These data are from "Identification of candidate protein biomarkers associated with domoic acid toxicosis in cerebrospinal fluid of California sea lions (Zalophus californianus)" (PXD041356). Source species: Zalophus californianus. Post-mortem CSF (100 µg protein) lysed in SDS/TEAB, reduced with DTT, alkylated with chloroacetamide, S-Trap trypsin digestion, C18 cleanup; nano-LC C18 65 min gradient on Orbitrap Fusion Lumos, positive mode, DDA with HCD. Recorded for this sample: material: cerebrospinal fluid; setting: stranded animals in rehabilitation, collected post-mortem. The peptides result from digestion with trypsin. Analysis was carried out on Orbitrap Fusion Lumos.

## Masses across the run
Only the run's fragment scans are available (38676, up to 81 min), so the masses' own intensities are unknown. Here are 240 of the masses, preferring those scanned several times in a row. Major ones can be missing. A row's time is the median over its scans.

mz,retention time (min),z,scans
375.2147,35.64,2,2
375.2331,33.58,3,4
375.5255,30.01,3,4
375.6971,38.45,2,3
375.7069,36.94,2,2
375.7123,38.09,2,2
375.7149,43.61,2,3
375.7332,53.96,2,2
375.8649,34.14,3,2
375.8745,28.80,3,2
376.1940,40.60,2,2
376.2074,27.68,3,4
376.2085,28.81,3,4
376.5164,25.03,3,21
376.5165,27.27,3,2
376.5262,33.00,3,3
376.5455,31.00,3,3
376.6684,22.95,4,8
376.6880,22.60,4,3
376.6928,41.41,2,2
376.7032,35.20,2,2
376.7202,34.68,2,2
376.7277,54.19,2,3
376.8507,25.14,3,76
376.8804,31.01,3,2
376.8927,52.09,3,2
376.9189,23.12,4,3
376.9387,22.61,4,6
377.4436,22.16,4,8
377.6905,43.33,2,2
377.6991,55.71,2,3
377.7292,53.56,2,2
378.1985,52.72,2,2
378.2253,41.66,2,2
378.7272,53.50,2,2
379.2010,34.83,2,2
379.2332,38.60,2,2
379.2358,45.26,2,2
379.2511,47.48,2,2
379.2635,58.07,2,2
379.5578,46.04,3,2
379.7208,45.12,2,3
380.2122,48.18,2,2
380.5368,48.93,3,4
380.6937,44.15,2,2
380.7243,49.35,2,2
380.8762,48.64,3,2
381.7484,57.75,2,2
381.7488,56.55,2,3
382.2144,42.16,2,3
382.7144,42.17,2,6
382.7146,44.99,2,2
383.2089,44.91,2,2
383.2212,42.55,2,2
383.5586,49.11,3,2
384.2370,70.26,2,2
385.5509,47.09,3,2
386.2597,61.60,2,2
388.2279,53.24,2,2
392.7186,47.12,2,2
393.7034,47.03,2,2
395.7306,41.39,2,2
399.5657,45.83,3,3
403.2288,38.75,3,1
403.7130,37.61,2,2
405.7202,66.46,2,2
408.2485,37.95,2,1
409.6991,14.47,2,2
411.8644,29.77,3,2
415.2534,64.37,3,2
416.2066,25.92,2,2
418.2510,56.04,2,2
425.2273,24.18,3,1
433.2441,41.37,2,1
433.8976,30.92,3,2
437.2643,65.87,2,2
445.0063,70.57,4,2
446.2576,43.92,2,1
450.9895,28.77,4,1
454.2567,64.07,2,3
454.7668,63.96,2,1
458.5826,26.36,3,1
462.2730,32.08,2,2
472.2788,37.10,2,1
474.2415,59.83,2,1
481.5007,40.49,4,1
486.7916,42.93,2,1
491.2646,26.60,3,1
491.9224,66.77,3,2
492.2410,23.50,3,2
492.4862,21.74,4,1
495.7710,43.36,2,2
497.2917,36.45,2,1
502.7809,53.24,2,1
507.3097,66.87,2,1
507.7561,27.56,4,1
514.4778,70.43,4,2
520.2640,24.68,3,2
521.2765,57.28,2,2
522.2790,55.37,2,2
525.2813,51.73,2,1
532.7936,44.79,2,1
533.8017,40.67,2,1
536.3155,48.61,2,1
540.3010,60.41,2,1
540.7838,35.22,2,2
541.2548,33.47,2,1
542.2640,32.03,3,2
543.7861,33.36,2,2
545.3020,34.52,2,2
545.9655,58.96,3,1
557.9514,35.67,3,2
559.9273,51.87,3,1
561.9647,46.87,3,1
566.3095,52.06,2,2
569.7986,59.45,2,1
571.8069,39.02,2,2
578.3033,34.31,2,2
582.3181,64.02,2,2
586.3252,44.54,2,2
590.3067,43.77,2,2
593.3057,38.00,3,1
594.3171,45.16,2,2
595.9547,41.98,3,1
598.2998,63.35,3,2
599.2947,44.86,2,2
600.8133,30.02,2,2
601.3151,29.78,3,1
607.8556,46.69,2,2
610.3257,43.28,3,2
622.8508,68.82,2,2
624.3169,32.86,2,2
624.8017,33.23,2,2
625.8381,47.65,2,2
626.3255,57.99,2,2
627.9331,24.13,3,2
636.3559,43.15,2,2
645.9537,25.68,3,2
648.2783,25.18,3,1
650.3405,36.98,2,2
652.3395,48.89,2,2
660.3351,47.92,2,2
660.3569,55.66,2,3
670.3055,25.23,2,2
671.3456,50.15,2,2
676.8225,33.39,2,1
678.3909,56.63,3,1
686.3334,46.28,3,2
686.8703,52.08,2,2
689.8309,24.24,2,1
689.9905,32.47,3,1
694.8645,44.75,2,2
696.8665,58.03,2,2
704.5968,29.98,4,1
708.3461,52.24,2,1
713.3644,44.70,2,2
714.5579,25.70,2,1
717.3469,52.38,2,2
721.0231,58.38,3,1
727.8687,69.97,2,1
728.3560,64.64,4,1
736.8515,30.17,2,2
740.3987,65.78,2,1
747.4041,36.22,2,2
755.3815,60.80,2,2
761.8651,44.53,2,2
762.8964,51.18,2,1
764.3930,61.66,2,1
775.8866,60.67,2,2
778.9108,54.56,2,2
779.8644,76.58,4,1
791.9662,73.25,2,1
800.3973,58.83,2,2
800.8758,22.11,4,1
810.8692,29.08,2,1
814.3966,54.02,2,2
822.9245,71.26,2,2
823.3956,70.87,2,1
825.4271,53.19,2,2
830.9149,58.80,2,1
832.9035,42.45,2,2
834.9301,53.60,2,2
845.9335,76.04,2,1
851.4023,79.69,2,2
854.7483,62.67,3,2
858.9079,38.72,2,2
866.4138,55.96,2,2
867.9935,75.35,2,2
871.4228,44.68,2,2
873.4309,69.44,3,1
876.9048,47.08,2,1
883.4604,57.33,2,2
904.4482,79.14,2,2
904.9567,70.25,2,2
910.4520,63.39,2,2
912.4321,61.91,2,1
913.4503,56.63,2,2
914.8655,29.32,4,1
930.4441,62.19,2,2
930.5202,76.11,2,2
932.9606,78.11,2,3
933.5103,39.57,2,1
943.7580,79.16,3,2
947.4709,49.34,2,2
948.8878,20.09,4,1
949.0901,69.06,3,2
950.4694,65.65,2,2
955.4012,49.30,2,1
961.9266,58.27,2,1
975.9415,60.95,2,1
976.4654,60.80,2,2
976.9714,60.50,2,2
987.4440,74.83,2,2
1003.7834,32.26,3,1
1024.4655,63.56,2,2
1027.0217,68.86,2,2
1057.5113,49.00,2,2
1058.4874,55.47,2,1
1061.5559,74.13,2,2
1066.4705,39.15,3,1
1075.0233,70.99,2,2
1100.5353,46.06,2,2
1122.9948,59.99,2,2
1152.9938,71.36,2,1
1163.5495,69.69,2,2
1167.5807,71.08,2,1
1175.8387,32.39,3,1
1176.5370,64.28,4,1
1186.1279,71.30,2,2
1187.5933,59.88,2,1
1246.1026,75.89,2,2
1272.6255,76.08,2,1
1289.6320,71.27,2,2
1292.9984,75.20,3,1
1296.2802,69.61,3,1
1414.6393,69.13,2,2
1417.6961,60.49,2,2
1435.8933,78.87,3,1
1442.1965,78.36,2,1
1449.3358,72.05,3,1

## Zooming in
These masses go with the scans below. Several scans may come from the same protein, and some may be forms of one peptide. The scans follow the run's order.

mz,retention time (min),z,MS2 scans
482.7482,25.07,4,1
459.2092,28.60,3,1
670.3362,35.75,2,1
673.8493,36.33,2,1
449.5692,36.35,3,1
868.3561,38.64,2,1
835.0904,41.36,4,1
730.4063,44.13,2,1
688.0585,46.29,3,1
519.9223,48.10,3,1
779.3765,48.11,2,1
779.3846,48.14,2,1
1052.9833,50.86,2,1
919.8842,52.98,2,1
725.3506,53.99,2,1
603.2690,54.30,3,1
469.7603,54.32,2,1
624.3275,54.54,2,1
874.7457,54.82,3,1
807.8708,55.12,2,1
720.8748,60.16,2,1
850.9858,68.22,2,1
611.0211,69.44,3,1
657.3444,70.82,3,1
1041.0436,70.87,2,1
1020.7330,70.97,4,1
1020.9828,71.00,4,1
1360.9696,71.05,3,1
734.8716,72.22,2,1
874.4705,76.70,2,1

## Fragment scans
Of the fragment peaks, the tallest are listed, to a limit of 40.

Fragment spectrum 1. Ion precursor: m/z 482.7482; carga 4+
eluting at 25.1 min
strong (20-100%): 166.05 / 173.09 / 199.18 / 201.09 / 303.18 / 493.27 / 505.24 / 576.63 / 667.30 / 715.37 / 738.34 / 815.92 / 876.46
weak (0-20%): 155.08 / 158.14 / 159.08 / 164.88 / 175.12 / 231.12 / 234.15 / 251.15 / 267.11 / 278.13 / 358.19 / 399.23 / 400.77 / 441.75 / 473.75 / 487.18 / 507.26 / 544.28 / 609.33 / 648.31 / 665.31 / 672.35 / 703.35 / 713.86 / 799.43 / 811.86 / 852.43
Assignment: AEPPKTDVTHHPISDQR
Certainty: high
Source protein: DLA class I histocompatibility antigen, A9/A9 alpha chain-like (LOC113915700, A0A6P9FMH6)
Assigned peaks:
| m/z | ion |
|---|---|
| 173.09 | a2+ |
| 175.12 | y1+ |
| 201.09 | b2+ |
| 303.18 | y2+ |
| 358.19 | y6++ |
| 505.24 | y4+ |
| 544.28 | y14+++ |
| 576.63 | y15+++ |
| 703.35 | y12++ |
| 715.37 | y6+ |
| 815.92 | y14++ |
| 852.43 | y7+ |

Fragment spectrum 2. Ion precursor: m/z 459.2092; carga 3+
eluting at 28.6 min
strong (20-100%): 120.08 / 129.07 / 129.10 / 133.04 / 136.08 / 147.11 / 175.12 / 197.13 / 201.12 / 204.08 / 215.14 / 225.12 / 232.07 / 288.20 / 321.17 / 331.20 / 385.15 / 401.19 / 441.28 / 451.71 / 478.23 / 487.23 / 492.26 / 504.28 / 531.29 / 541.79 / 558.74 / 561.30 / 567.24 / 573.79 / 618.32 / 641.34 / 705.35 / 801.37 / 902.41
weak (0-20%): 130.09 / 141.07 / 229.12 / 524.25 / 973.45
Assignment: ELC(+57.02)ATC(+57.02)HSELR
Certainty: high
Source protein: Sulfhydryl oxidase (QSOX1, A0A6J2ES96)
Assigned peaks:
| m/z | ion |
|---|---|
| 133.04 | Imm-C(cam) |
| 175.12 | y1+ |
| 204.08 | internal-C(+57.02)A-CO |
| 215.14 | a2+ |
| 225.12 | b2-H2O+ |
| 232.07 | internal-C(+57.02)A |
| 288.20 | y2+ |
| 321.17 | y5++ |
| 385.15 | b3-H2O+ |
| 401.19 | y6++ |
| 451.71 | y7++ |
| 478.23 | y8-H2O++ |
| 487.23 | y8++ |
| 504.28 | y4+ |
| 558.74 | y9-NH3++ |
| 567.24 | y9++ |
| 641.34 | y5+ |
| 801.37 | y6+ |
| 902.41 | y7+ |
| 973.45 | y8+ |

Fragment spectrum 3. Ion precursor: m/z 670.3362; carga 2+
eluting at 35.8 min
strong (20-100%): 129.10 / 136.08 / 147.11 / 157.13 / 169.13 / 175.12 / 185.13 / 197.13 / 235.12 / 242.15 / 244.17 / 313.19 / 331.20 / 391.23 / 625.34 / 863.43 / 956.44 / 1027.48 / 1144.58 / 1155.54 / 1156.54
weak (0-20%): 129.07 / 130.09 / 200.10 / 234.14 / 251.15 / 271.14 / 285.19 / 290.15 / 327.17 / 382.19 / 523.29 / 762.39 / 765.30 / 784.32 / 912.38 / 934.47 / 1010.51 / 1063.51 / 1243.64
Assignment: LAGAASEDPHFPK
Certainty: high
Source protein: Sulfhydryl oxidase (QSOX1, A0A6J2ES96)
Assigned peaks:
| m/z | ion |
|---|---|
| 129.10 | y1-H2O+ |
| 130.09 | y1-NH3+ |
| 147.11 | y1+ |
| 157.13 | a2+ |
| 185.13 | b2+ |
| 200.10 | internal-AGA |
| 242.15 | b3+ |
| 244.17 | y2+ |
| 271.14 | internal-AGAA |
| 285.19 | a4+ |
| 313.19 | b4+ |
| 382.19 | internal-PHF |
| 391.23 | y3+ |
| 625.34 | y5+ |
| 956.44 | y8+ |
| 1027.48 | y9+ |
| 1155.54 | y11+ |
| 1156.54 | y11+ iso1 |

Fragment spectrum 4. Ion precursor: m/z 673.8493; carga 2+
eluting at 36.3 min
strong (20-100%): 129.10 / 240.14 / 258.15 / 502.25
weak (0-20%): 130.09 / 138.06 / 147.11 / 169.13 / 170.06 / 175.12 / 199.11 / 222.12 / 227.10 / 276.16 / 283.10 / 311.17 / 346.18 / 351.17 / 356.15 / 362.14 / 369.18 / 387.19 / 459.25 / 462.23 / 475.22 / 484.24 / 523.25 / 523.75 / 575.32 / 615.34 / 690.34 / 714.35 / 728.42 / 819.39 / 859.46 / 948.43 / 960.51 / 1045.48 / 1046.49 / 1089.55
Assignment: EKETMIIPEEK
Certainty: high
Source protein: Mimecan (OGN, A0A6J2EMG9)
Assigned peaks:
| m/z | ion |
|---|---|
| 129.10 | y1-H2O+ |
| 130.09 | y1-NH3+ |
| 147.11 | y1+ |
| 199.11 | internal-PE-CO |
| 227.10 | internal-PE |
| 240.14 | b2-H2O+ |
| 258.15 | b2+ |
| 276.16 | y2+ |
| 346.18 | internal-TMI |
| 356.15 | internal-PEE |
| 362.14 | internal-ETM |
| 369.18 | b3-H2O+ |
| 387.19 | b3+ |
| 475.22 | internal-ETMI |
| 484.24 | y4-H2O+ |
| 502.25 | y4+ |
| 615.34 | y5+ |
| 714.35 | b6-H2O+ |
| 728.42 | y6+ |
| 859.46 | y7+ |
| 960.51 | y8+ |
| 1089.55 | y9+ |

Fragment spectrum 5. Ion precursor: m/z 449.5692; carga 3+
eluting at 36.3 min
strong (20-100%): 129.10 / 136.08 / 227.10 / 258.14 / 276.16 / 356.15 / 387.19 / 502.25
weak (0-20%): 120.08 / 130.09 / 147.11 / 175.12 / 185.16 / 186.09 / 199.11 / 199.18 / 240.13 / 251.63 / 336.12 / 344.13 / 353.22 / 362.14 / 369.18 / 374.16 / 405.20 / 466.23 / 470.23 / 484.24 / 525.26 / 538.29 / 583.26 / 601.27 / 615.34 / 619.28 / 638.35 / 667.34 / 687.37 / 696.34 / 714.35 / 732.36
The same neutral mass as scan 4, at another charge and at about the same time. The peaks in common include scan 4's b2+, b3+, y1+, y2+, y4+ and y5+.
Assignment: EKETMIIPEEK
Certainty: high
Source protein: Mimecan (OGN, A0A6J2EMG9)
Assigned peaks:
| m/z | ion |
|---|---|
| 129.10 | y1-H2O+ |
| 130.09 | y1-NH3+ |
| 147.11 | y1+ |
| 199.11 | internal-PE-CO |
| 227.10 | internal-PE |
| 240.13 | b2-H2O+ |
| 251.63 | y4++ |
| 258.14 | b2+ |
| 276.16 | y2+ |
| 344.13 | internal-ETM-H2O |
| 356.15 | internal-PEE |
| 362.14 | internal-ETM |
| 369.18 | b3-H2O+ |
| 387.19 | b3+ |
| 405.20 | y3+ |
| 470.23 | b4-H2O+ |
| 484.24 | y4-H2O+ |
| 502.25 | y4+ |
| 601.27 | b5-H2O+ |
| 615.34 | y5+ |
| 619.28 | b5+ |
| 714.35 | b6-H2O+ |
| 732.36 | b6+ |

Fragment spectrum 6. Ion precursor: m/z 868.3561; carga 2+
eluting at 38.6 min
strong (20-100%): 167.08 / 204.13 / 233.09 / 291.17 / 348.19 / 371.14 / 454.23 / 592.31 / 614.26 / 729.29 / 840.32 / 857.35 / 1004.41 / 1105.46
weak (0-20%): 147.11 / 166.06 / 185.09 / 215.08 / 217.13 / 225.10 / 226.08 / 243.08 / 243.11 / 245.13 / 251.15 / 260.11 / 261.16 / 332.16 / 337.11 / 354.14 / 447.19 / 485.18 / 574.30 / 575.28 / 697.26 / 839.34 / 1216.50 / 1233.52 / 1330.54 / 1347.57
Assignment: EMQNQTFQDC(+57.02)YSGK
Certainty: high
Source protein: Enoyl-CoA hydratase, mitochondrial (ECHS1, A0A6J2D8Z0)
Assigned peaks:
| m/z | ion |
|---|---|
| 147.11 | y1+ |
| 204.13 | y2+ |
| 233.09 | a2+ |
| 243.08 | b2-H2O+ |
| 243.11 | internal-QN |
| 260.11 | internal-MQ |
| 291.17 | y3+ |
| 371.14 | b3-H2O+ |
| 454.23 | y4+ |
| 485.18 | b4-H2O+ |
| 614.26 | y5+ |
| 729.29 | y6+ |
| 839.34 | y7-H2O+ |
| 840.32 | y7-NH3+ |
| 857.35 | y7+ |
| 1004.41 | y8+ |
| 1105.46 | y9+ |
| 1216.50 | y10-NH3+ |
| 1233.52 | y10+ |
| 1330.54 | y11-NH3+ |
| 1347.57 | y11+ |

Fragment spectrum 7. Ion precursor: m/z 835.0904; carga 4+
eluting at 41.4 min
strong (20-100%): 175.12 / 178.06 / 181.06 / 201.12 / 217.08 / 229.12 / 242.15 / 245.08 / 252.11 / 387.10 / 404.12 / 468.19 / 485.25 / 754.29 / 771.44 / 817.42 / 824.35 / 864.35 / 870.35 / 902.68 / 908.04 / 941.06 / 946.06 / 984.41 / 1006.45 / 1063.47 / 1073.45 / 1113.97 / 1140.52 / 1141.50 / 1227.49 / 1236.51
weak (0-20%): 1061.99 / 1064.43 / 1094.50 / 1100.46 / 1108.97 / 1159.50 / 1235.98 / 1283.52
Assignment: no reliable match

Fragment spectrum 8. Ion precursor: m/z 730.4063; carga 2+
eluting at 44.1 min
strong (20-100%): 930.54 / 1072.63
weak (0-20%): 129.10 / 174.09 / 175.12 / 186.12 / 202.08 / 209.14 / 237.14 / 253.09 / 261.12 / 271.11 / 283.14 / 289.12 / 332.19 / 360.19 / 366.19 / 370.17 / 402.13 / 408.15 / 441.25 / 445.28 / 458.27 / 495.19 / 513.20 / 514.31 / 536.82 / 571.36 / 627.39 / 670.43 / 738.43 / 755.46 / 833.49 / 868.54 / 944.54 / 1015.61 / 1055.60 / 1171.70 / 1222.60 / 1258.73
Assignment: NSSVGFIQLNRPK
Certainty: high
Source protein: Enoyl-CoA hydratase, mitochondrial (ECHS1, A0A6J2D8Z0)
Assigned peaks:
| m/z | ion |
|---|---|
| 129.10 | y1-H2O+ |
| 174.09 | a2+ |
| 202.08 | b2+ |
| 271.11 | b3-H2O+ |
| 289.12 | b3+ |
| 370.17 | b4-H2O+ |
| 514.31 | y4+ |
| 536.82 | y9++ |
| 627.39 | y5+ |
| 738.43 | y6-NH3+ |
| 755.46 | y6+ |
| 868.54 | y7+ |
| 1015.61 | y8+ |
| 1055.60 | y9-NH3+ |
| 1072.63 | y9+ |
| 1171.70 | y10+ |
| 1258.73 | y11+ |
Apparently also in the isolation window: DDNGKPYVLPSVR (2+), giving y1+ 175.12, b4+ 402.13, y4+ 458.27, y5+ 571.36, y6+ 670.43, y7+ 833.49, y8+ 930.54

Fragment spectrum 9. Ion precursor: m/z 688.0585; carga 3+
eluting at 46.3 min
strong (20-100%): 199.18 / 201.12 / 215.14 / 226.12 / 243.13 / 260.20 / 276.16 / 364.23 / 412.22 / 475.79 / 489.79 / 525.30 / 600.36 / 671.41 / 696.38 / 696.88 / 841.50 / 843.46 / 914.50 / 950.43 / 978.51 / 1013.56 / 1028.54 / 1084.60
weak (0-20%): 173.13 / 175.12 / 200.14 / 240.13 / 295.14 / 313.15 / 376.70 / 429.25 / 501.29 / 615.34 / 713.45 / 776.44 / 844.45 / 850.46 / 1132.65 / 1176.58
Assignment: ILHHVLQHAVAGDPQSVLK
Certainty: high
Source protein: Catechol O-methyltransferase (COMT, A0A6J2BGK7)
Assigned peaks:
| m/z | ion |
|---|---|
| 199.18 | a2+ |
| 215.14 | y4-NH3++ |
| 226.12 | internal-PQ |
| 260.20 | y2+ |
| 295.14 | internal-PQS-H2O |
| 313.15 | internal-PQS |
| 364.23 | b3+ |
| 412.22 | internal-PQSV |
| 489.79 | b8++ |
| 501.29 | b4+ |
| 525.30 | b9++ |
| 600.36 | b5+ |
| 671.41 | y6+ |
| 696.38 | b13++ |
| 696.88 | b13++ iso1 |
| 713.45 | b6+ |
| 841.50 | b7+ |
| 843.46 | y8+ |
| 914.50 | y9+ |
| 1013.56 | y10+ |
| 1084.60 | y11+ |

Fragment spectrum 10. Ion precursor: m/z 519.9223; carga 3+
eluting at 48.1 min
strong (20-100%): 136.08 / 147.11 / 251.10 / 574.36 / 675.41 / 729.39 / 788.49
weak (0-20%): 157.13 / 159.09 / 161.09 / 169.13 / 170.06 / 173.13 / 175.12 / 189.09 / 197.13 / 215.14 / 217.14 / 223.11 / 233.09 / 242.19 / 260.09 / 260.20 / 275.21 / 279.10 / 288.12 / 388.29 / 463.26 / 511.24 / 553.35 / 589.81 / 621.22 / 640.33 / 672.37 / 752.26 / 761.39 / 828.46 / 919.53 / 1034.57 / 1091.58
Assignment: DYTSGDMLTGELKK
Certainty: high
Source protein: Tryptophan--tRNA ligase, cytoplasmic (WARS1, A0A6J2B040)
Assigned peaks:
| m/z | ion |
|---|---|
| 136.08 | Imm-Y |
| 147.11 | y1+ |
| 161.09 | internal-TS-CO |
| 189.09 | internal-TS |
| 197.13 | internal-LT-H2O |
| 215.14 | internal-LT |
| 242.19 | internal-LK |
| 251.10 | a2+ |
| 260.09 | internal-SGD |
| 275.21 | y2+ |
| 279.10 | b2+ |
| 288.12 | internal-TGE |
| 388.29 | y3+ |
| 574.36 | y5+ |
| 589.81 | y11++ |
| 621.22 | b6-H2O+ |
| 640.33 | y12++ |
| 675.41 | y6+ |
| 752.26 | b7-H2O+ |
| 788.49 | y7+ |
| 919.53 | y8+ |
| 1034.57 | y9+ |
| 1091.58 | y10+ |

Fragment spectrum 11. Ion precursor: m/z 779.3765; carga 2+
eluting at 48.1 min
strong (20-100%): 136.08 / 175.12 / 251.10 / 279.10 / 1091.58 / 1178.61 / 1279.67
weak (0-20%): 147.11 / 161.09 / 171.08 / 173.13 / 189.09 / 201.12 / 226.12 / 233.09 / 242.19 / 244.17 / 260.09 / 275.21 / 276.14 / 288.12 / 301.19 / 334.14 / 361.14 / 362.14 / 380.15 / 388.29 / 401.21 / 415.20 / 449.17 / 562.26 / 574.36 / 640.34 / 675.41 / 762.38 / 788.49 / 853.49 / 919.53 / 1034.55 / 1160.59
The same neutral mass as scan 10, at another charge and at about the same time. The peaks in common include that scan's y3+, y5+, y6+, y7+, y8+, y9+, y10+ and y12++.
Assignment: DYTSGDMLTGELKK
Certainty: high
Source protein: Tryptophan--tRNA ligase, cytoplasmic (WARS1, A0A6J2B040)
Assigned peaks:
| m/z | ion |
|---|---|
| 136.08 | Imm-Y |
| 147.11 | y1+ |
| 161.09 | internal-TS-CO |
| 171.08 | internal-TS-H2O |
| 189.09 | internal-TS |
| 242.19 | internal-LK |
| 251.10 | a2+ |
| 260.09 | internal-SGD |
| 275.21 | y2+ |
| 279.10 | b2+ |
| 288.12 | internal-TGE |
| 361.14 | internal-TSGD |
| 362.14 | b3-H2O+ |
| 380.15 | b3+ |
| 388.29 | y3+ |
| 401.21 | internal-LTGE |
| 449.17 | b4-H2O+ |
| 574.36 | y5+ |
| 640.34 | y12++ |
| 675.41 | y6+ |
| 788.49 | y7+ |
| 919.53 | y8+ |
| 1034.55 | y9+ |
| 1091.58 | y10+ |
| 1160.59 | y11-H2O+ |
| 1178.61 | y11+ |
| 1279.67 | y12+ |

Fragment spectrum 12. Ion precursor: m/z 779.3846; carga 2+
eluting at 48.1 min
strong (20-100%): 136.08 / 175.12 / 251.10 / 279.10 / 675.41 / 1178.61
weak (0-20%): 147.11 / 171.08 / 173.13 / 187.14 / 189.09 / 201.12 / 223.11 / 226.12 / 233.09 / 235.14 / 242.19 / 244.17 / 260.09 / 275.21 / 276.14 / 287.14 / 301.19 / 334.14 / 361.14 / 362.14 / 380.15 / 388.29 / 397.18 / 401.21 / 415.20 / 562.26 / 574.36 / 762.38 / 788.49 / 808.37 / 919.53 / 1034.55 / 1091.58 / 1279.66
The same neutral mass as scan 10, at another charge and at about the same time. The peaks in common include scan 10's y2+, y3+, y5+, y6+, y7+, y8+, y9+ and y10+.
Assignment: DYTSGDMLTGELKK
Certainty: fairly high
Source protein: Tryptophan--tRNA ligase, cytoplasmic (WARS1, A0A6J2B040)
Assigned peaks:
| m/z | ion |
|---|---|
| 136.08 | Imm-Y |
| 147.11 | y1+ |
| 171.08 | internal-TS-H2O |
| 189.09 | internal-TS |
| 242.19 | internal-LK |
| 251.10 | a2+ |
| 260.09 | internal-SGD |
| 275.21 | y2+ |
| 279.10 | b2+ |
| 361.14 | internal-TSGD |
| 362.14 | b3-H2O+ |
| 380.15 | b3+ |
| 388.29 | y3+ |
| 401.21 | internal-LTGE |
| 574.36 | y5+ |
| 675.41 | y6+ |
| 788.49 | y7+ |
| 919.53 | y8+ |
| 1034.55 | y9+ |
| 1091.58 | y10+ |
| 1178.61 | y11+ |
| 1279.66 | y12+ |

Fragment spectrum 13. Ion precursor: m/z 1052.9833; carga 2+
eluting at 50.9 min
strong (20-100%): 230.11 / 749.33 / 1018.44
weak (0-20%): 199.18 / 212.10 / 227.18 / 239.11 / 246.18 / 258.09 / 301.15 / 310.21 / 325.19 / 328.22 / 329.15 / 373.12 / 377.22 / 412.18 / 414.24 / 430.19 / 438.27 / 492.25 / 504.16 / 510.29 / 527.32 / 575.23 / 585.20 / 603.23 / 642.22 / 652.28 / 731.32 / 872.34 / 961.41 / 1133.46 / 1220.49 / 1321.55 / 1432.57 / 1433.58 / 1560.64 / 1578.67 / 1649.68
Assignment: LLTQAEQTSDGPDPC(+57.02)DMVK
Certainty: high
Source protein: Voltage-dependent calcium channel subunit alpha-2/delta-1 isoform X3 (CACNA2D1, A0A6J2BF45)
Assigned peaks:
| m/z | ion |
|---|---|
| 199.18 | a2+ |
| 212.10 | internal-TQ-H2O |
| 227.18 | b2+ |
| 230.11 | internal-TQ |
| 246.18 | y2+ |
| 258.09 | internal-PC(+57.02) |
| 301.15 | internal-TQA |
| 310.21 | b3-H2O+ |
| 328.22 | b3+ |
| 329.15 | internal-QAE |
| 373.12 | internal-DPC(+57.02) |
| 377.22 | y3+ |
| 414.24 | internal-LTQA |
| 430.19 | internal-TQAE |
| 438.27 | b4-H2O+ |
| 492.25 | y4+ |
| 504.16 | internal-PC(+57.02)DM |
| 510.29 | b5-NH3+ |
| 527.32 | b5+ |
| 603.23 | internal-PC(+57.02)DMV |
| 652.28 | y5+ |
| 731.32 | y6-H2O+ |
| 749.33 | y6+ |
| 961.41 | y8+ |
| 1018.44 | y9+ |
| 1133.46 | y10+ |
| 1220.49 | y11+ |
| 1321.55 | y12+ |
| 1432.57 | y13-NH3+ |
| 1433.58 | y13-NH3+ iso1 |
| 1560.64 | y14-H2O+ |
| 1649.68 | y15+ |

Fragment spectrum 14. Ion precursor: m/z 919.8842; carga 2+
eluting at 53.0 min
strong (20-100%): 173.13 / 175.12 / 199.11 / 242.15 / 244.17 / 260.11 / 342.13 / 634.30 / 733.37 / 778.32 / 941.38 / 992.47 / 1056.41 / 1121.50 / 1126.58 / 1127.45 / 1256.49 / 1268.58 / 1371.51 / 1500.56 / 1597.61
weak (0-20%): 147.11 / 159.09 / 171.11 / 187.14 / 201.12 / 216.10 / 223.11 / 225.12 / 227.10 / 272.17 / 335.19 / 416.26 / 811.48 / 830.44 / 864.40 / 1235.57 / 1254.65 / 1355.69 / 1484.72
Assignment: DC(+57.02)ASHFEQMAATSMPR
Certainty: fairly high
Source protein: Sulfhydryl oxidase (QSOX1, A0A6J2ES96)
Assigned peaks:
| m/z | ion |
|---|---|
| 175.12 | y1+ |
| 272.17 | y2+ |
| 733.37 | y7+ |
| 864.40 | y8+ |
| 992.47 | y9+ |
| 1121.50 | y10+ |
| 1268.58 | y11+ |

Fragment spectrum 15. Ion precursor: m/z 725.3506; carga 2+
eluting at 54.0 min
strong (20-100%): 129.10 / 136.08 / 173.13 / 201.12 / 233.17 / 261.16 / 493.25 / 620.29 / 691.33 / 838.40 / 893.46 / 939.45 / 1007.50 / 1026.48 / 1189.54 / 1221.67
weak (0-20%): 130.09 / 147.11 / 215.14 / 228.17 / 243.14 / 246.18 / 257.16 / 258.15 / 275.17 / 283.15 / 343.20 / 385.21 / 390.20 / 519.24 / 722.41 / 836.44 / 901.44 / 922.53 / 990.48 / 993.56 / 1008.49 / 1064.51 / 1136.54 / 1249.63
Assignment: LFYSTFATEDQK
Certainty: high
Source protein: Enoyl-CoA hydratase, mitochondrial (ECHS1, A0A6J2D8Z0)
Assigned peaks:
| m/z | ion |
|---|---|
| 129.10 | y1-H2O+ |
| 130.09 | y1-NH3+ |
| 136.08 | Imm-Y |
| 147.11 | y1+ |
| 233.17 | a2+ |
| 257.16 | y2-H2O+ |
| 258.15 | y2-NH3+ |
| 261.16 | b2+ |
| 275.17 | y2+ |
| 390.20 | y3+ |
| 493.25 | b4-H2O+ |
| 519.24 | y4+ |
| 620.29 | y5+ |
| 691.33 | y6+ |
| 838.40 | y7+ |
| 939.45 | y8+ |
| 1026.48 | y9+ |
| 1189.54 | y10+ |
Apparently also in the isolation window: VKDLATVYVDVVK (2+), giving b2+ 228.17, y2+ 246.18, b3+ 343.20, y6+ 722.41, y8+ 922.53, y9+ 993.56, y11+ 1221.67

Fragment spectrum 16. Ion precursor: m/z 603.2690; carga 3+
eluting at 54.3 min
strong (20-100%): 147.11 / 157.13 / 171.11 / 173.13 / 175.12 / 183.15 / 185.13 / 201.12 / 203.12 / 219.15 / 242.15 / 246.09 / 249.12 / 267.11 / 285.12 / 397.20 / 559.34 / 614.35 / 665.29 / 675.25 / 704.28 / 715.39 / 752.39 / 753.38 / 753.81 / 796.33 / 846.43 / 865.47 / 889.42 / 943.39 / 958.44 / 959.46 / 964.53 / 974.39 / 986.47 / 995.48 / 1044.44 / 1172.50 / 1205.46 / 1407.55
Assignment: FEC(+57.02)THFPSYLEYSK
Certainty: fairly high
Source protein: Catechol O-methyltransferase (COMT, A0A6J2BGK7)
Assigned peaks:
| m/z | ion |
|---|---|
| 147.11 | y1+ |
| 249.12 | a2+ |
| 397.20 | y3+ |
| 675.25 | b5+ |
| 889.42 | y7+ |
| 986.47 | y8+ |

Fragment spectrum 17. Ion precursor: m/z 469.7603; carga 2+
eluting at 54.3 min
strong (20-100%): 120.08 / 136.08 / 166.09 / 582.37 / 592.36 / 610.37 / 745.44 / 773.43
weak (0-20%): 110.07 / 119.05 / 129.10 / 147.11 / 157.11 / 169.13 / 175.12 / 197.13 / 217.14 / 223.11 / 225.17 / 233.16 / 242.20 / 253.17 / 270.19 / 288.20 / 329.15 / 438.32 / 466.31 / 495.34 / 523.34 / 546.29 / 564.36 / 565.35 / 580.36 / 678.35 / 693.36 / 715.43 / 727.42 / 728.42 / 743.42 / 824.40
Assignment: RLPVGSYF
Certainty: high
Source protein: Mimecan (OGN, A0A6J2EMG9)
Assigned peaks:
| m/z | ion |
|---|---|
| 120.08 | Imm-F |
| 136.08 | Imm-Y |
| 166.09 | y1+ |
| 169.13 | internal-PV-CO |
| 197.13 | internal-PV |
| 242.20 | a2+ |
| 253.17 | b2-NH3+ |
| 270.19 | b2+ |
| 329.15 | y2+ |
| 438.32 | a4+ |
| 466.31 | b4+ |
| 495.34 | a5+ |
| 523.34 | b5+ |
| 582.37 | a6+ |
| 592.36 | b6-H2O+ |
| 610.37 | b6+ |
| 745.44 | a7+ |
| 773.43 | b7+ |

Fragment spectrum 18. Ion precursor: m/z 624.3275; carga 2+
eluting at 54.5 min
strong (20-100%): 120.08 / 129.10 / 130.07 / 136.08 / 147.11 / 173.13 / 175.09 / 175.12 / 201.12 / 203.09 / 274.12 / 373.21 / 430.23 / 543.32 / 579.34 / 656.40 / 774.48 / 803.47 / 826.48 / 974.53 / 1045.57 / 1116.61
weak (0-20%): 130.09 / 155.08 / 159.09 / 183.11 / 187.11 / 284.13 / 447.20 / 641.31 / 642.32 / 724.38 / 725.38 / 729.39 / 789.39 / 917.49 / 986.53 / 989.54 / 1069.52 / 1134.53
Assignment: MAAGNFILGPEK
Certainty: high
Source protein: Sulfhydryl oxidase (QSOX1, A0A6J2ES96)
Assigned peaks:
| m/z | ion |
|---|---|
| 120.08 | Imm-F |
| 129.10 | y1-H2O+ |
| 130.09 | y1-NH3+ |
| 147.11 | y1+ |
| 155.08 | internal-GP |
| 175.09 | a2+ |
| 203.09 | b2+ |
| 274.12 | b3+ |
| 284.13 | internal-GPE |
| 373.21 | y3+ |
| 430.23 | y4+ |
| 543.32 | y5+ |
| 656.40 | y6+ |
| 803.47 | y7+ |
| 974.53 | y9+ |
| 1045.57 | y10+ |
| 1116.61 | y11+ |

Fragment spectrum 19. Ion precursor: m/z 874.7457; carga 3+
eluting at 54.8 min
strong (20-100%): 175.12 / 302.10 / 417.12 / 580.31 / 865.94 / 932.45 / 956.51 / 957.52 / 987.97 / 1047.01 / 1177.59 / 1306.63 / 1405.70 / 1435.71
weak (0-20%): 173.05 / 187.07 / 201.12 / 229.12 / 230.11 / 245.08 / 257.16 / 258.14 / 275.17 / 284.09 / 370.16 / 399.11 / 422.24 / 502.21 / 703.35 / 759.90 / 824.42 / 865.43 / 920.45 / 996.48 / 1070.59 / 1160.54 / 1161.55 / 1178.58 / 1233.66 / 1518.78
Assignment: DGEDLTQDTELVETRPAGDGTFQK
Certainty: high
Source protein: DLA class I histocompatibility antigen, A9/A9 alpha chain-like (LOC113915700, A0A6P9FMH6)
Assigned peaks:
| m/z | ion |
|---|---|
| 173.05 | b2+ |
| 187.07 | internal-GE |
| 201.12 | internal-DL-CO |
| 229.12 | internal-DL |
| 230.11 | internal-TQ |
| 245.08 | internal-ED |
| 257.16 | y2-H2O+ |
| 258.14 | y2-NH3+ |
| 275.17 | y2+ |
| 284.09 | b3-H2O+ |
| 302.10 | b3+ |
| 399.11 | b4-H2O+ |
| 417.12 | b4+ |
| 422.24 | y3+ |
| 580.31 | y5+ |
| 703.35 | y13++ |
| 759.90 | y14++ |
| 824.42 | y15++ |
| 865.94 | y16-H2O++ |
| 920.45 | y9+ |
| 932.45 | y17++ |
| 987.97 | y18-NH3++ |
| 996.48 | y18++ |
| 1047.01 | y19++ |
| 1177.59 | y11+ |
| 1306.63 | y12+ |
| 1405.70 | y13+ |
| 1518.78 | y14+ |

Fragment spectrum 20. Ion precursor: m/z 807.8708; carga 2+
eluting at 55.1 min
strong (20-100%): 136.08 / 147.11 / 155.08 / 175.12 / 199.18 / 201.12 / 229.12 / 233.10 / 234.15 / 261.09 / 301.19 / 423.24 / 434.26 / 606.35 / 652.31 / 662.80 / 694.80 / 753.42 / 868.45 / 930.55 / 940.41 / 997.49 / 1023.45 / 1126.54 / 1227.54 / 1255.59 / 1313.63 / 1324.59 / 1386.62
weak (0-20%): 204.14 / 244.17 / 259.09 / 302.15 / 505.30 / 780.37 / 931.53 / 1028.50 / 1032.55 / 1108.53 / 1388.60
Assignment: VEMEEEDFTASLSK
Certainty: fairly high
Source protein: Voltage-dependent calcium channel subunit alpha-2/delta-1 isoform X3 (CACNA2D1, A0A6J2BF45)
Assigned peaks:
| m/z | ion |
|---|---|
| 147.11 | y1+ |
| 201.12 | a2+ |
| 229.12 | b2+ |
| 233.10 | internal-EM-CO |
| 234.15 | y2+ |
| 259.09 | internal-EE |
| 261.09 | internal-EM |
| 434.26 | y4+ |
| 505.30 | y5+ |
| 606.35 | y6+ |
| 753.42 | y7+ |
| 868.45 | y8+ |
| 997.49 | y9+ |
| 1108.53 | y10-H2O+ |
| 1126.54 | y10+ |
| 1255.59 | y11+ |
| 1386.62 | y12+ |

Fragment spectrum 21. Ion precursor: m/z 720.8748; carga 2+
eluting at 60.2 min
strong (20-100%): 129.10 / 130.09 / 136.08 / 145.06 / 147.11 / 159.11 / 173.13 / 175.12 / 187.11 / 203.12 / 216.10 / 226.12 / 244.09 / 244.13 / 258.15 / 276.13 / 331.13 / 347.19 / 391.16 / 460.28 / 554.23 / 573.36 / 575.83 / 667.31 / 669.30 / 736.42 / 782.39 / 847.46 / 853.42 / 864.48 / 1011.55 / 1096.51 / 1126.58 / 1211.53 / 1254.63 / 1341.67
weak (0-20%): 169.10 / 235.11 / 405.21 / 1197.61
Assignment: VSGADFQYIIAEK
Certainty: high
Source protein: Enoyl-CoA hydratase, mitochondrial (ECHS1, A0A6J2D8Z0)
Assigned peaks:
| m/z | ion |
|---|---|
| 129.10 | y1-H2O+ |
| 130.09 | y1-NH3+ |
| 136.08 | Imm-Y |
| 145.06 | internal-SG |
| 147.11 | y1+ |
| 159.11 | a2+ |
| 169.10 | b2-H2O+ |
| 187.11 | b2+ |
| 216.10 | internal-SGA |
| 226.12 | b3-H2O+ |
| 244.09 | internal-GAD |
| 244.13 | b3+ |
| 258.15 | y2-H2O+ |
| 276.13 | internal-FQ |
| 331.13 | internal-SGAD |
| 347.19 | y3+ |
| 391.16 | internal-DFQ |
| 405.21 | internal-QYI |
| 460.28 | y4+ |
| 554.23 | internal-DFQY |
| 573.36 | y5+ |
| 736.42 | y6+ |
| 847.46 | y7-NH3+ |
| 864.48 | y7+ |
| 1011.55 | y8+ |
| 1126.58 | y9+ |
| 1197.61 | y10+ |
| 1254.63 | y11+ |
| 1341.67 | y12+ |

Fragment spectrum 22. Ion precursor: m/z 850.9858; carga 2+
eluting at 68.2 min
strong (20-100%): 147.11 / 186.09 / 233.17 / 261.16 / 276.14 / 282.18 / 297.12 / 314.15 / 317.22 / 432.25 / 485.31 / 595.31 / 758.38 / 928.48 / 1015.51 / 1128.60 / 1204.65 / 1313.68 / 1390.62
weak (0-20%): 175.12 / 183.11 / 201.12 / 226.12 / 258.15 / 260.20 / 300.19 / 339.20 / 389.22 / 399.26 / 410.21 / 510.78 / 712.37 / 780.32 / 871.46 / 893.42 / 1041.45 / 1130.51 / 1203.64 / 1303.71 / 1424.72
Assignment: VTVVVGASQDFIPQLK
Certainty: fairly high
Source protein: Catechol O-methyltransferase (COMT, A0A6J2BGK7)
Assigned peaks:
| m/z | ion |
|---|---|
| 147.11 | y1+ |
| 183.11 | b2-H2O+ |
| 201.12 | b2+ |
| 260.20 | y2+ |
| 282.18 | b3-H2O+ |
| 300.19 | b3+ |
| 339.20 | internal-IPQ |
| 399.26 | b4+ |
| 485.31 | y4+ |
| 1128.60 | y10-H2O+ |
| 1203.64 | y11+ |
Apparently also in the isolation window: LFQGQLSGLYYDGLK (2+), giving b2+ 261.16, y3+ 317.22, b3+ 389.22, y4+ 432.25, y5+ 595.31, y6+ 758.38, y7+ 871.46, y8+ 928.48, y9+ 1015.51, y12+ 1313.68

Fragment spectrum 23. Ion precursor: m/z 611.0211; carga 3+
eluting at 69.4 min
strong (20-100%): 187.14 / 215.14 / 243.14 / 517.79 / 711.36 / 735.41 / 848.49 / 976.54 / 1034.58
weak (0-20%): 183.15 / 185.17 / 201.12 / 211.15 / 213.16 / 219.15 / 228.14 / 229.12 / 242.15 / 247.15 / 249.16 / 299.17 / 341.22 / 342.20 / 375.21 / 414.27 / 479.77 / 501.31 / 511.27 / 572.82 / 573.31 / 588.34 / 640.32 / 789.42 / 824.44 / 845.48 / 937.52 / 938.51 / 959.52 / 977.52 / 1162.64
Assignment: TLIEVLQPLIAEHQAR
Certainty: high
Source protein: Tryptophan--tRNA ligase, cytoplasmic (WARS1, A0A6J2B040)
Assigned peaks:
| m/z | ion |
|---|---|
| 183.15 | internal-PL-CO |
| 185.17 | internal-VL-CO |
| 187.14 | a2+ |
| 201.12 | internal-EV-CO |
| 211.15 | internal-PL |
| 213.16 | internal-VL |
| 215.14 | b2+ |
| 229.12 | internal-EV |
| 242.15 | internal-LQ |
| 243.14 | internal-IE |
| 341.22 | internal-VLQ |
| 342.20 | internal-IEV |
| 511.27 | y4+ |
| 517.79 | y9++ |
| 572.82 | y10-H2O++ |
| 573.31 | y10-NH3++ |
| 640.32 | y5+ |
| 711.36 | y6+ |
| 824.44 | y7+ |
| 937.52 | y8+ |
| 1034.58 | y9+ |
| 1162.64 | y10+ |
Apparently also in the isolation window: VFQLFSSPLGK (2+), giving b2+ 247.15, b3+ 375.21, y4+ 414.27, y5+ 501.31, y6+ 588.34, y7+ 735.41, y8+ 848.49

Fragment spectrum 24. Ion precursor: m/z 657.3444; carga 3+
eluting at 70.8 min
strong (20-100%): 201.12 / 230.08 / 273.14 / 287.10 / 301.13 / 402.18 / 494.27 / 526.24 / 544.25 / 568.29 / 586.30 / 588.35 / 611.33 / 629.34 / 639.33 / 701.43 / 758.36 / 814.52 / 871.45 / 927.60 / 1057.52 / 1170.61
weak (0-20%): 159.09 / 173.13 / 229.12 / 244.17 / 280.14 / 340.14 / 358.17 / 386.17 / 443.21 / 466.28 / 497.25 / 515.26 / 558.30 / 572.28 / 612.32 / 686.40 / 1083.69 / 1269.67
Assignment: VESLNSAVLWLWSSHNK
Certainty: fairly high
Source protein: Sulfhydryl oxidase (QSOX1, A0A6J2ES96)
Assigned peaks:
| m/z | ion |
|---|---|
| 159.09 | Imm-W |
| 201.12 | a2+ |
| 229.12 | b2+ |
| 572.28 | y5+ |
| 758.36 | y6+ |
| 871.45 | y7+ |
| 1057.52 | y8+ |
| 1170.61 | y9+ |
| 1269.67 | y10+ |

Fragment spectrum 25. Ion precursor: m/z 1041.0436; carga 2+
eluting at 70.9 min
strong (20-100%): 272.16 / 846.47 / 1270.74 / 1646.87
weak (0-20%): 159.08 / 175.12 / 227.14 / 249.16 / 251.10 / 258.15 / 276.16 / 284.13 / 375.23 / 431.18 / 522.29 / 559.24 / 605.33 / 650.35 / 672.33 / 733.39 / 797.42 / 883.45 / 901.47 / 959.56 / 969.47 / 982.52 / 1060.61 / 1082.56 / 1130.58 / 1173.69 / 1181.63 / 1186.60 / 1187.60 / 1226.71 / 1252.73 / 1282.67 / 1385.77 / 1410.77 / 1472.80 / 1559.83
Assignment: SALYSSSDPLTLLQTETVR
Certainty: high
Source protein: Sulfhydryl oxidase (QSOX1, A0A6J2ES96)
Assigned peaks:
| m/z | ion |
|---|---|
| 159.08 | b2+ |
| 175.12 | y1+ |
| 251.10 | internal-YS |
| 272.16 | b3+ |
| 522.29 | y9-NH3++ |
| 605.33 | y5+ |
| 733.39 | y6+ |
| 846.47 | y7+ |
| 959.56 | y8+ |
| 1060.61 | y9+ |
| 1173.69 | y10+ |
| 1252.73 | y11-H2O+ |
| 1270.74 | y11+ |
| 1385.77 | y12+ |
| 1472.80 | y13+ |
| 1559.83 | y14+ |
| 1646.87 | y15+ |
Apparently also in the isolation window: ATEEQLKTVIGDFGAFVEK (2+), giving y2+ 276.16, b4+ 431.18, b5+ 559.24, y6+ 650.35, b6+ 672.33, y7+ 797.42, b8+ 901.47, y9+ 969.47, y10+ 1082.56, y11+ 1181.63, y12+ 1282.67, y13+ 1410.77

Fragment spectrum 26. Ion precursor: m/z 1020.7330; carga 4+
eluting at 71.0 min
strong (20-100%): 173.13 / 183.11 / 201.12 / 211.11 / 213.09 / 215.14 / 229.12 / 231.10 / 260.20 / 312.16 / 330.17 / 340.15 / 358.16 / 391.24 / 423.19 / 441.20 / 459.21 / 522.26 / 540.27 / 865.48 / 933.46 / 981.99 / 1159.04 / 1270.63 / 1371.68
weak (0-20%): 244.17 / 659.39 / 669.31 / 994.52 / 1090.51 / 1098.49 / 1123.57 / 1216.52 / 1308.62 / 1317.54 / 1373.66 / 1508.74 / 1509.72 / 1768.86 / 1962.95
Assignment: EVETVELTSTNMEWLHGC(+57.02)PPPYHTFEEPTYIMLK at M+1
Certainty: fairly high
Source protein: Cytochrome c oxidase subunit 1 (COI, Q08HL2)
Assigned peaks:
| m/z | ion |
|---|---|
| 201.12 | a2+ |
| 211.11 | b2-H2O+ |
| 213.09 | internal-ET-H2O |
| 215.14 | internal-LT |
| 229.12 | b2+ |
| 231.10 | internal-ET |
| 260.20 | y2+ |
| 330.17 | a3+ |
| 340.15 | b3-H2O+ |
| 358.16 | b3+ |
| 391.24 | y3+ |
| 441.20 | b4-H2O+ |
| 459.21 | b4+ |
| 540.27 | b5-H2O+ |
| 669.31 | b6-H2O+ |
| 865.48 | y7+ |
| 933.46 | y15++ |
| 981.99 | y16++ |
| 994.52 | y8+ |
| 1090.51 | y18++ |
| 1098.49 | b19-H2O++ |
| 1123.57 | y9+ |
| 1159.04 | y19++ |
| 1270.63 | y10+ |
| 1308.62 | y21++ |
| 1371.68 | y11+ |
| 1508.74 | y12+ |
| 1768.86 | y14+ |
| 1962.95 | y16+ |

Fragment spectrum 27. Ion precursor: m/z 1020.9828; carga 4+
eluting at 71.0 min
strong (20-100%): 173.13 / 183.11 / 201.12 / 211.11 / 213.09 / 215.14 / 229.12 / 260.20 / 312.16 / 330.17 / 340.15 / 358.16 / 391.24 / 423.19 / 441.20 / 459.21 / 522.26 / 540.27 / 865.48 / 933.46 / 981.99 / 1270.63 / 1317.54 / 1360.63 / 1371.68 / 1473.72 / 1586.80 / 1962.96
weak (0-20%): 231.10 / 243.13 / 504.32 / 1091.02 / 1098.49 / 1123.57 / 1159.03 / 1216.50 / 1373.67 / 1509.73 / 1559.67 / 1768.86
Assignment: EVETVELTSTNMEWLHGC(+57.02)PPPYHTFEEPTYIMLK at M+2
Certainty: fairly high
Source protein: Cytochrome c oxidase subunit 1 (COI, Q08HL2)
Assigned peaks:
| m/z | ion |
|---|---|
| 201.12 | a2+ |
| 211.11 | b2-H2O+ |
| 213.09 | internal-ET-H2O |
| 215.14 | internal-LT |
| 229.12 | b2+ |
| 231.10 | internal-ET |
| 243.13 | internal-EL |
| 260.20 | y2+ |
| 330.17 | a3+ |
| 340.15 | b3-H2O+ |
| 358.16 | b3+ |
| 391.24 | y3+ |
| 441.20 | b4-H2O+ |
| 459.21 | b4+ |
| 504.32 | y4+ |
| 540.27 | b5-H2O+ |
| 865.48 | y7+ |
| 933.46 | y15++ |
| 981.99 | y16++ |
| 1098.49 | b19-H2O++ |
| 1123.57 | y9+ |
| 1159.03 | y19++ |
| 1270.63 | y10+ |
| 1371.68 | y11+ |
| 1768.86 | y14+ |
| 1962.96 | y16+ |

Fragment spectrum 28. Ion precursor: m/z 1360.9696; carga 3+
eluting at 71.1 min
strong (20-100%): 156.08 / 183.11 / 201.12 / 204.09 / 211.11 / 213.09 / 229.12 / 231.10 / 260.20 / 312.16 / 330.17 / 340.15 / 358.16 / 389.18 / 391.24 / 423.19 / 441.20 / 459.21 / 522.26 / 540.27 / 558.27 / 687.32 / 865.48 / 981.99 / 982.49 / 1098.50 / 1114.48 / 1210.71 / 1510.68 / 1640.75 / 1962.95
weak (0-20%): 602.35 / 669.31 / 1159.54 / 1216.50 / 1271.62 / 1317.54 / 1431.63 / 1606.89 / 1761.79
Assignment: EVETVELTSTN(+0.98)MEWLHGC(+57.02)PPPYHTFEEPTYIMLK at M+1
Certainty: fairly high
Source protein: Cytochrome c oxidase subunit 1 (COI, Q08HL2)
Assigned peaks:
| m/z | ion |
|---|---|
| 201.12 | a2+ |
| 211.11 | b2-H2O+ |
| 213.09 | internal-ET-H2O |
| 229.12 | b2+ |
| 231.10 | internal-ET |
| 260.20 | y2+ |
| 330.17 | a3+ |
| 340.15 | b3-H2O+ |
| 358.16 | b3+ |
| 391.24 | y3+ |
| 441.20 | b4-H2O+ |
| 459.21 | b4+ |
| 540.27 | b5-H2O+ |
| 558.27 | b5+ |
| 669.31 | b6-H2O+ |
| 687.32 | b6+ |
| 865.48 | y7+ |
| 981.99 | y16++ |
| 982.49 | y16++ iso1 |
| 1640.75 | y27++ |
| 1761.79 | y29++ |
| 1962.95 | y16+ |

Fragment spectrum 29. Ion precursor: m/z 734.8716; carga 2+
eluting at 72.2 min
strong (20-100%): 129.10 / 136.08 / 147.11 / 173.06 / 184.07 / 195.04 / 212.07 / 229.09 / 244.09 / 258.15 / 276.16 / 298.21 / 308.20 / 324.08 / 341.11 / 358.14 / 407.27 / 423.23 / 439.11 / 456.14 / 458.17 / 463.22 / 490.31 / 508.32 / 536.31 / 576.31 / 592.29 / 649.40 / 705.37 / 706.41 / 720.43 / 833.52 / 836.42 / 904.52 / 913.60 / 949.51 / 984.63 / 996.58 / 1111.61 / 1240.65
Assignment: NNEDYLALIFEK
Certainty: high
Source protein: Sulfhydryl oxidase (QSOX1, A0A6J2ES96)
Assigned peaks:
| m/z | ion |
|---|---|
| 129.10 | y1-H2O+ |
| 136.08 | Imm-Y |
| 147.11 | y1+ |
| 212.07 | b2-NH3+ |
| 229.09 | b2+ |
| 244.09 | internal-NE |
| 258.15 | y2-H2O+ |
| 276.16 | y2+ |
| 298.21 | internal-LAL |
| 341.11 | b3-NH3+ |
| 358.14 | b3+ |
| 423.23 | y3+ |
| 456.14 | b4-NH3+ |
| 463.22 | internal-DYLA |
| 536.31 | y4+ |
| 649.40 | y5+ |
| 720.43 | y6+ |
| 833.52 | y7+ |
| 996.58 | y8+ |
| 1111.61 | y9+ |
| 1240.65 | y10+ |

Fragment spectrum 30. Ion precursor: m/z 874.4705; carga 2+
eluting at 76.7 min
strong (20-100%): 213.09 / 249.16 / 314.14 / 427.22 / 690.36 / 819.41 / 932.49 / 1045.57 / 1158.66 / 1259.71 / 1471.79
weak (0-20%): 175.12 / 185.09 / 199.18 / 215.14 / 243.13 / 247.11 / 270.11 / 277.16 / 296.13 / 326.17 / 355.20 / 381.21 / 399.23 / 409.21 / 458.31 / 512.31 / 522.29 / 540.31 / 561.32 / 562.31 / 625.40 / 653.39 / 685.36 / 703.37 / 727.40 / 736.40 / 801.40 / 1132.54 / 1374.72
Assignment: YLPDTLLLEECGLLR
Certainty: high
Source protein: Catechol O-methyltransferase (COMT, A0A6J2BGK7)
Assigned peaks:
| m/z | ion |
|---|---|
| 175.12 | y1+ |
| 185.09 | internal-PD-CO |
| 213.09 | internal-PD |
| 215.14 | internal-TL |
| 243.13 | internal-LE |
| 249.16 | a2+ |
| 277.16 | b2+ |
| 296.13 | internal-PDT-H2O |
| 314.14 | internal-PDT |
| 326.17 | internal-LPD |
| 427.22 | internal-LPDT |
| 458.31 | y4+ |
| 540.31 | internal-PDTLL |
| 561.32 | y5+ |
| 653.39 | internal-PDTLLL |
| 685.36 | b6-H2O+ |
| 690.36 | y6+ |
| 703.37 | b6+ |
| 727.40 | y13-H2O++ |
| 736.40 | y13++ |
| 801.40 | y7-H2O+ |
| 819.41 | y7+ |
| 932.49 | y8+ |
| 1045.57 | y9+ |
| 1158.66 | y10+ |
| 1259.71 | y11+ |
| 1374.72 | y12+ |
| 1471.79 | y13+ |

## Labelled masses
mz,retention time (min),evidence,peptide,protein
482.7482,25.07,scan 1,AEPPKTDVTHHPISDQR,"DLA class I histocompatibility antigen, A9/A9 alpha chain-like (A0A6P9FMH6)"
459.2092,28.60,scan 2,ELC(+57.02)ATC(+57.02)HSELR,QSOX1
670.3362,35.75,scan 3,LAGAASEDPHFPK,QSOX1
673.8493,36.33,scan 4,EKETMIIPEEK,OGN
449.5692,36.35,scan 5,EKETMIIPEEK,OGN
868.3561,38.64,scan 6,EMQNQTFQDC(+57.02)YSGK,ECHS1
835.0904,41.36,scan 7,not assigned,-
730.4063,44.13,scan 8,NSSVGFIQLNRPK,ECHS1
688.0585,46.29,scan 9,ILHHVLQHAVAGDPQSVLK,COMT
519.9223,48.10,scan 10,DYTSGDMLTGELKK,WARS1
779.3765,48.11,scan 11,DYTSGDMLTGELKK,WARS1
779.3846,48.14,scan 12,DYTSGDMLTGELKK,WARS1
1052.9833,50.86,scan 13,LLTQAEQTSDGPDPC(+57.02)DMVK,CACNA2D1
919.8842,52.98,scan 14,DC(+57.02)ASHFEQMAATSMPR,QSOX1
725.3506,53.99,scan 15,LFYSTFATEDQK,ECHS1
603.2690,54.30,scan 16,FEC(+57.02)THFPSYLEYSK,COMT
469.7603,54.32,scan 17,RLPVGSYF,OGN
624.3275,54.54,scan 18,MAAGNFILGPEK,QSOX1
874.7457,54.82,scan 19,DGEDLTQDTELVETRPAGDGTFQK,"DLA class I histocompatibility antigen, A9/A9 alpha chain-like (A0A6P9FMH6)"
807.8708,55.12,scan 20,VEMEEEDFTASLSK,CACNA2D1
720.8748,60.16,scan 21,VSGADFQYIIAEK,ECHS1
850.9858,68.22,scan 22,VTVVVGASQDFIPQLK,COMT
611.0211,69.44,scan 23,TLIEVLQPLIAEHQAR,WARS1
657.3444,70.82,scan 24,VESLNSAVLWLWSSHNK,QSOX1
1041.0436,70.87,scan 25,SALYSSSDPLTLLQTETVR,QSOX1
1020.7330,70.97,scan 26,EVETVELTSTNMEWLHGC(+57.02)PPPYHTFEEPTYIMLK at M+1,COI
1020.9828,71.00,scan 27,EVETVELTSTNMEWLHGC(+57.02)PPPYHTFEEPTYIMLK at M+2,COI
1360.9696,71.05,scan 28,EVETVELTSTN(+0.98)MEWLHGC(+57.02)PPPYHTFEEPTYIMLK at M+1,COI
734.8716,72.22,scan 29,NNEDYLALIFEK,QSOX1
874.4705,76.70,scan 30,YLPDTLLLEECGLLR,COMT

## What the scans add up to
- Scans 1 and 19: 2 peptides of DLA class I histocompatibility antigen, A9/A9 alpha chain-like (LOC113915700, A0A6P9FMH6). These scans cover residues 206-222 and 244-267 of its 363 residues.
- Scans 2, 3, 14, 18, 24, 25 and 29: 7 peptides of Sulfhydryl oxidase (QSOX1, A0A6J2ES96). These scans cover residues 32-50, 182-193, 450-482, 487-499, 506-516 and 557-568 of its 741 residues.
- Scans 4, 5 and 17: 2 peptides of Mimecan (OGN, A0A6J2EMG9). These scans cover residues 59-69 and 291-298 of its 298 residues.
- Scans 6, 8, 15 and 21: 4 peptides of Enoyl-CoA hydratase, mitochondrial (ECHS1, A0A6J2D8Z0). These scans cover residues 28-40, 44-56, 102-115 and 262-273 of its 290 residues.
- Scans 9, 16, 22 and 30: 4 peptides of Catechol O-methyltransferase (COMT, A0A6J2BGK7). These scans cover residues 58-76, 161-176, 196-210 and 238-251 of its 270 residues.
- Scans 10, 11, 12 and 23: 2 peptides of Tryptophan--tRNA ligase, cytoplasmic (WARS1, A0A6J2B040). These scans cover residues 424-453 of its 482 residues.
- Scans 13 and 20: 2 peptides of Voltage-dependent calcium channel subunit alpha-2/delta-1 isoform X3 (CACNA2D1, A0A6J2BF45). These scans cover residues 946-959 and 1018-1036 of its 1091 residues.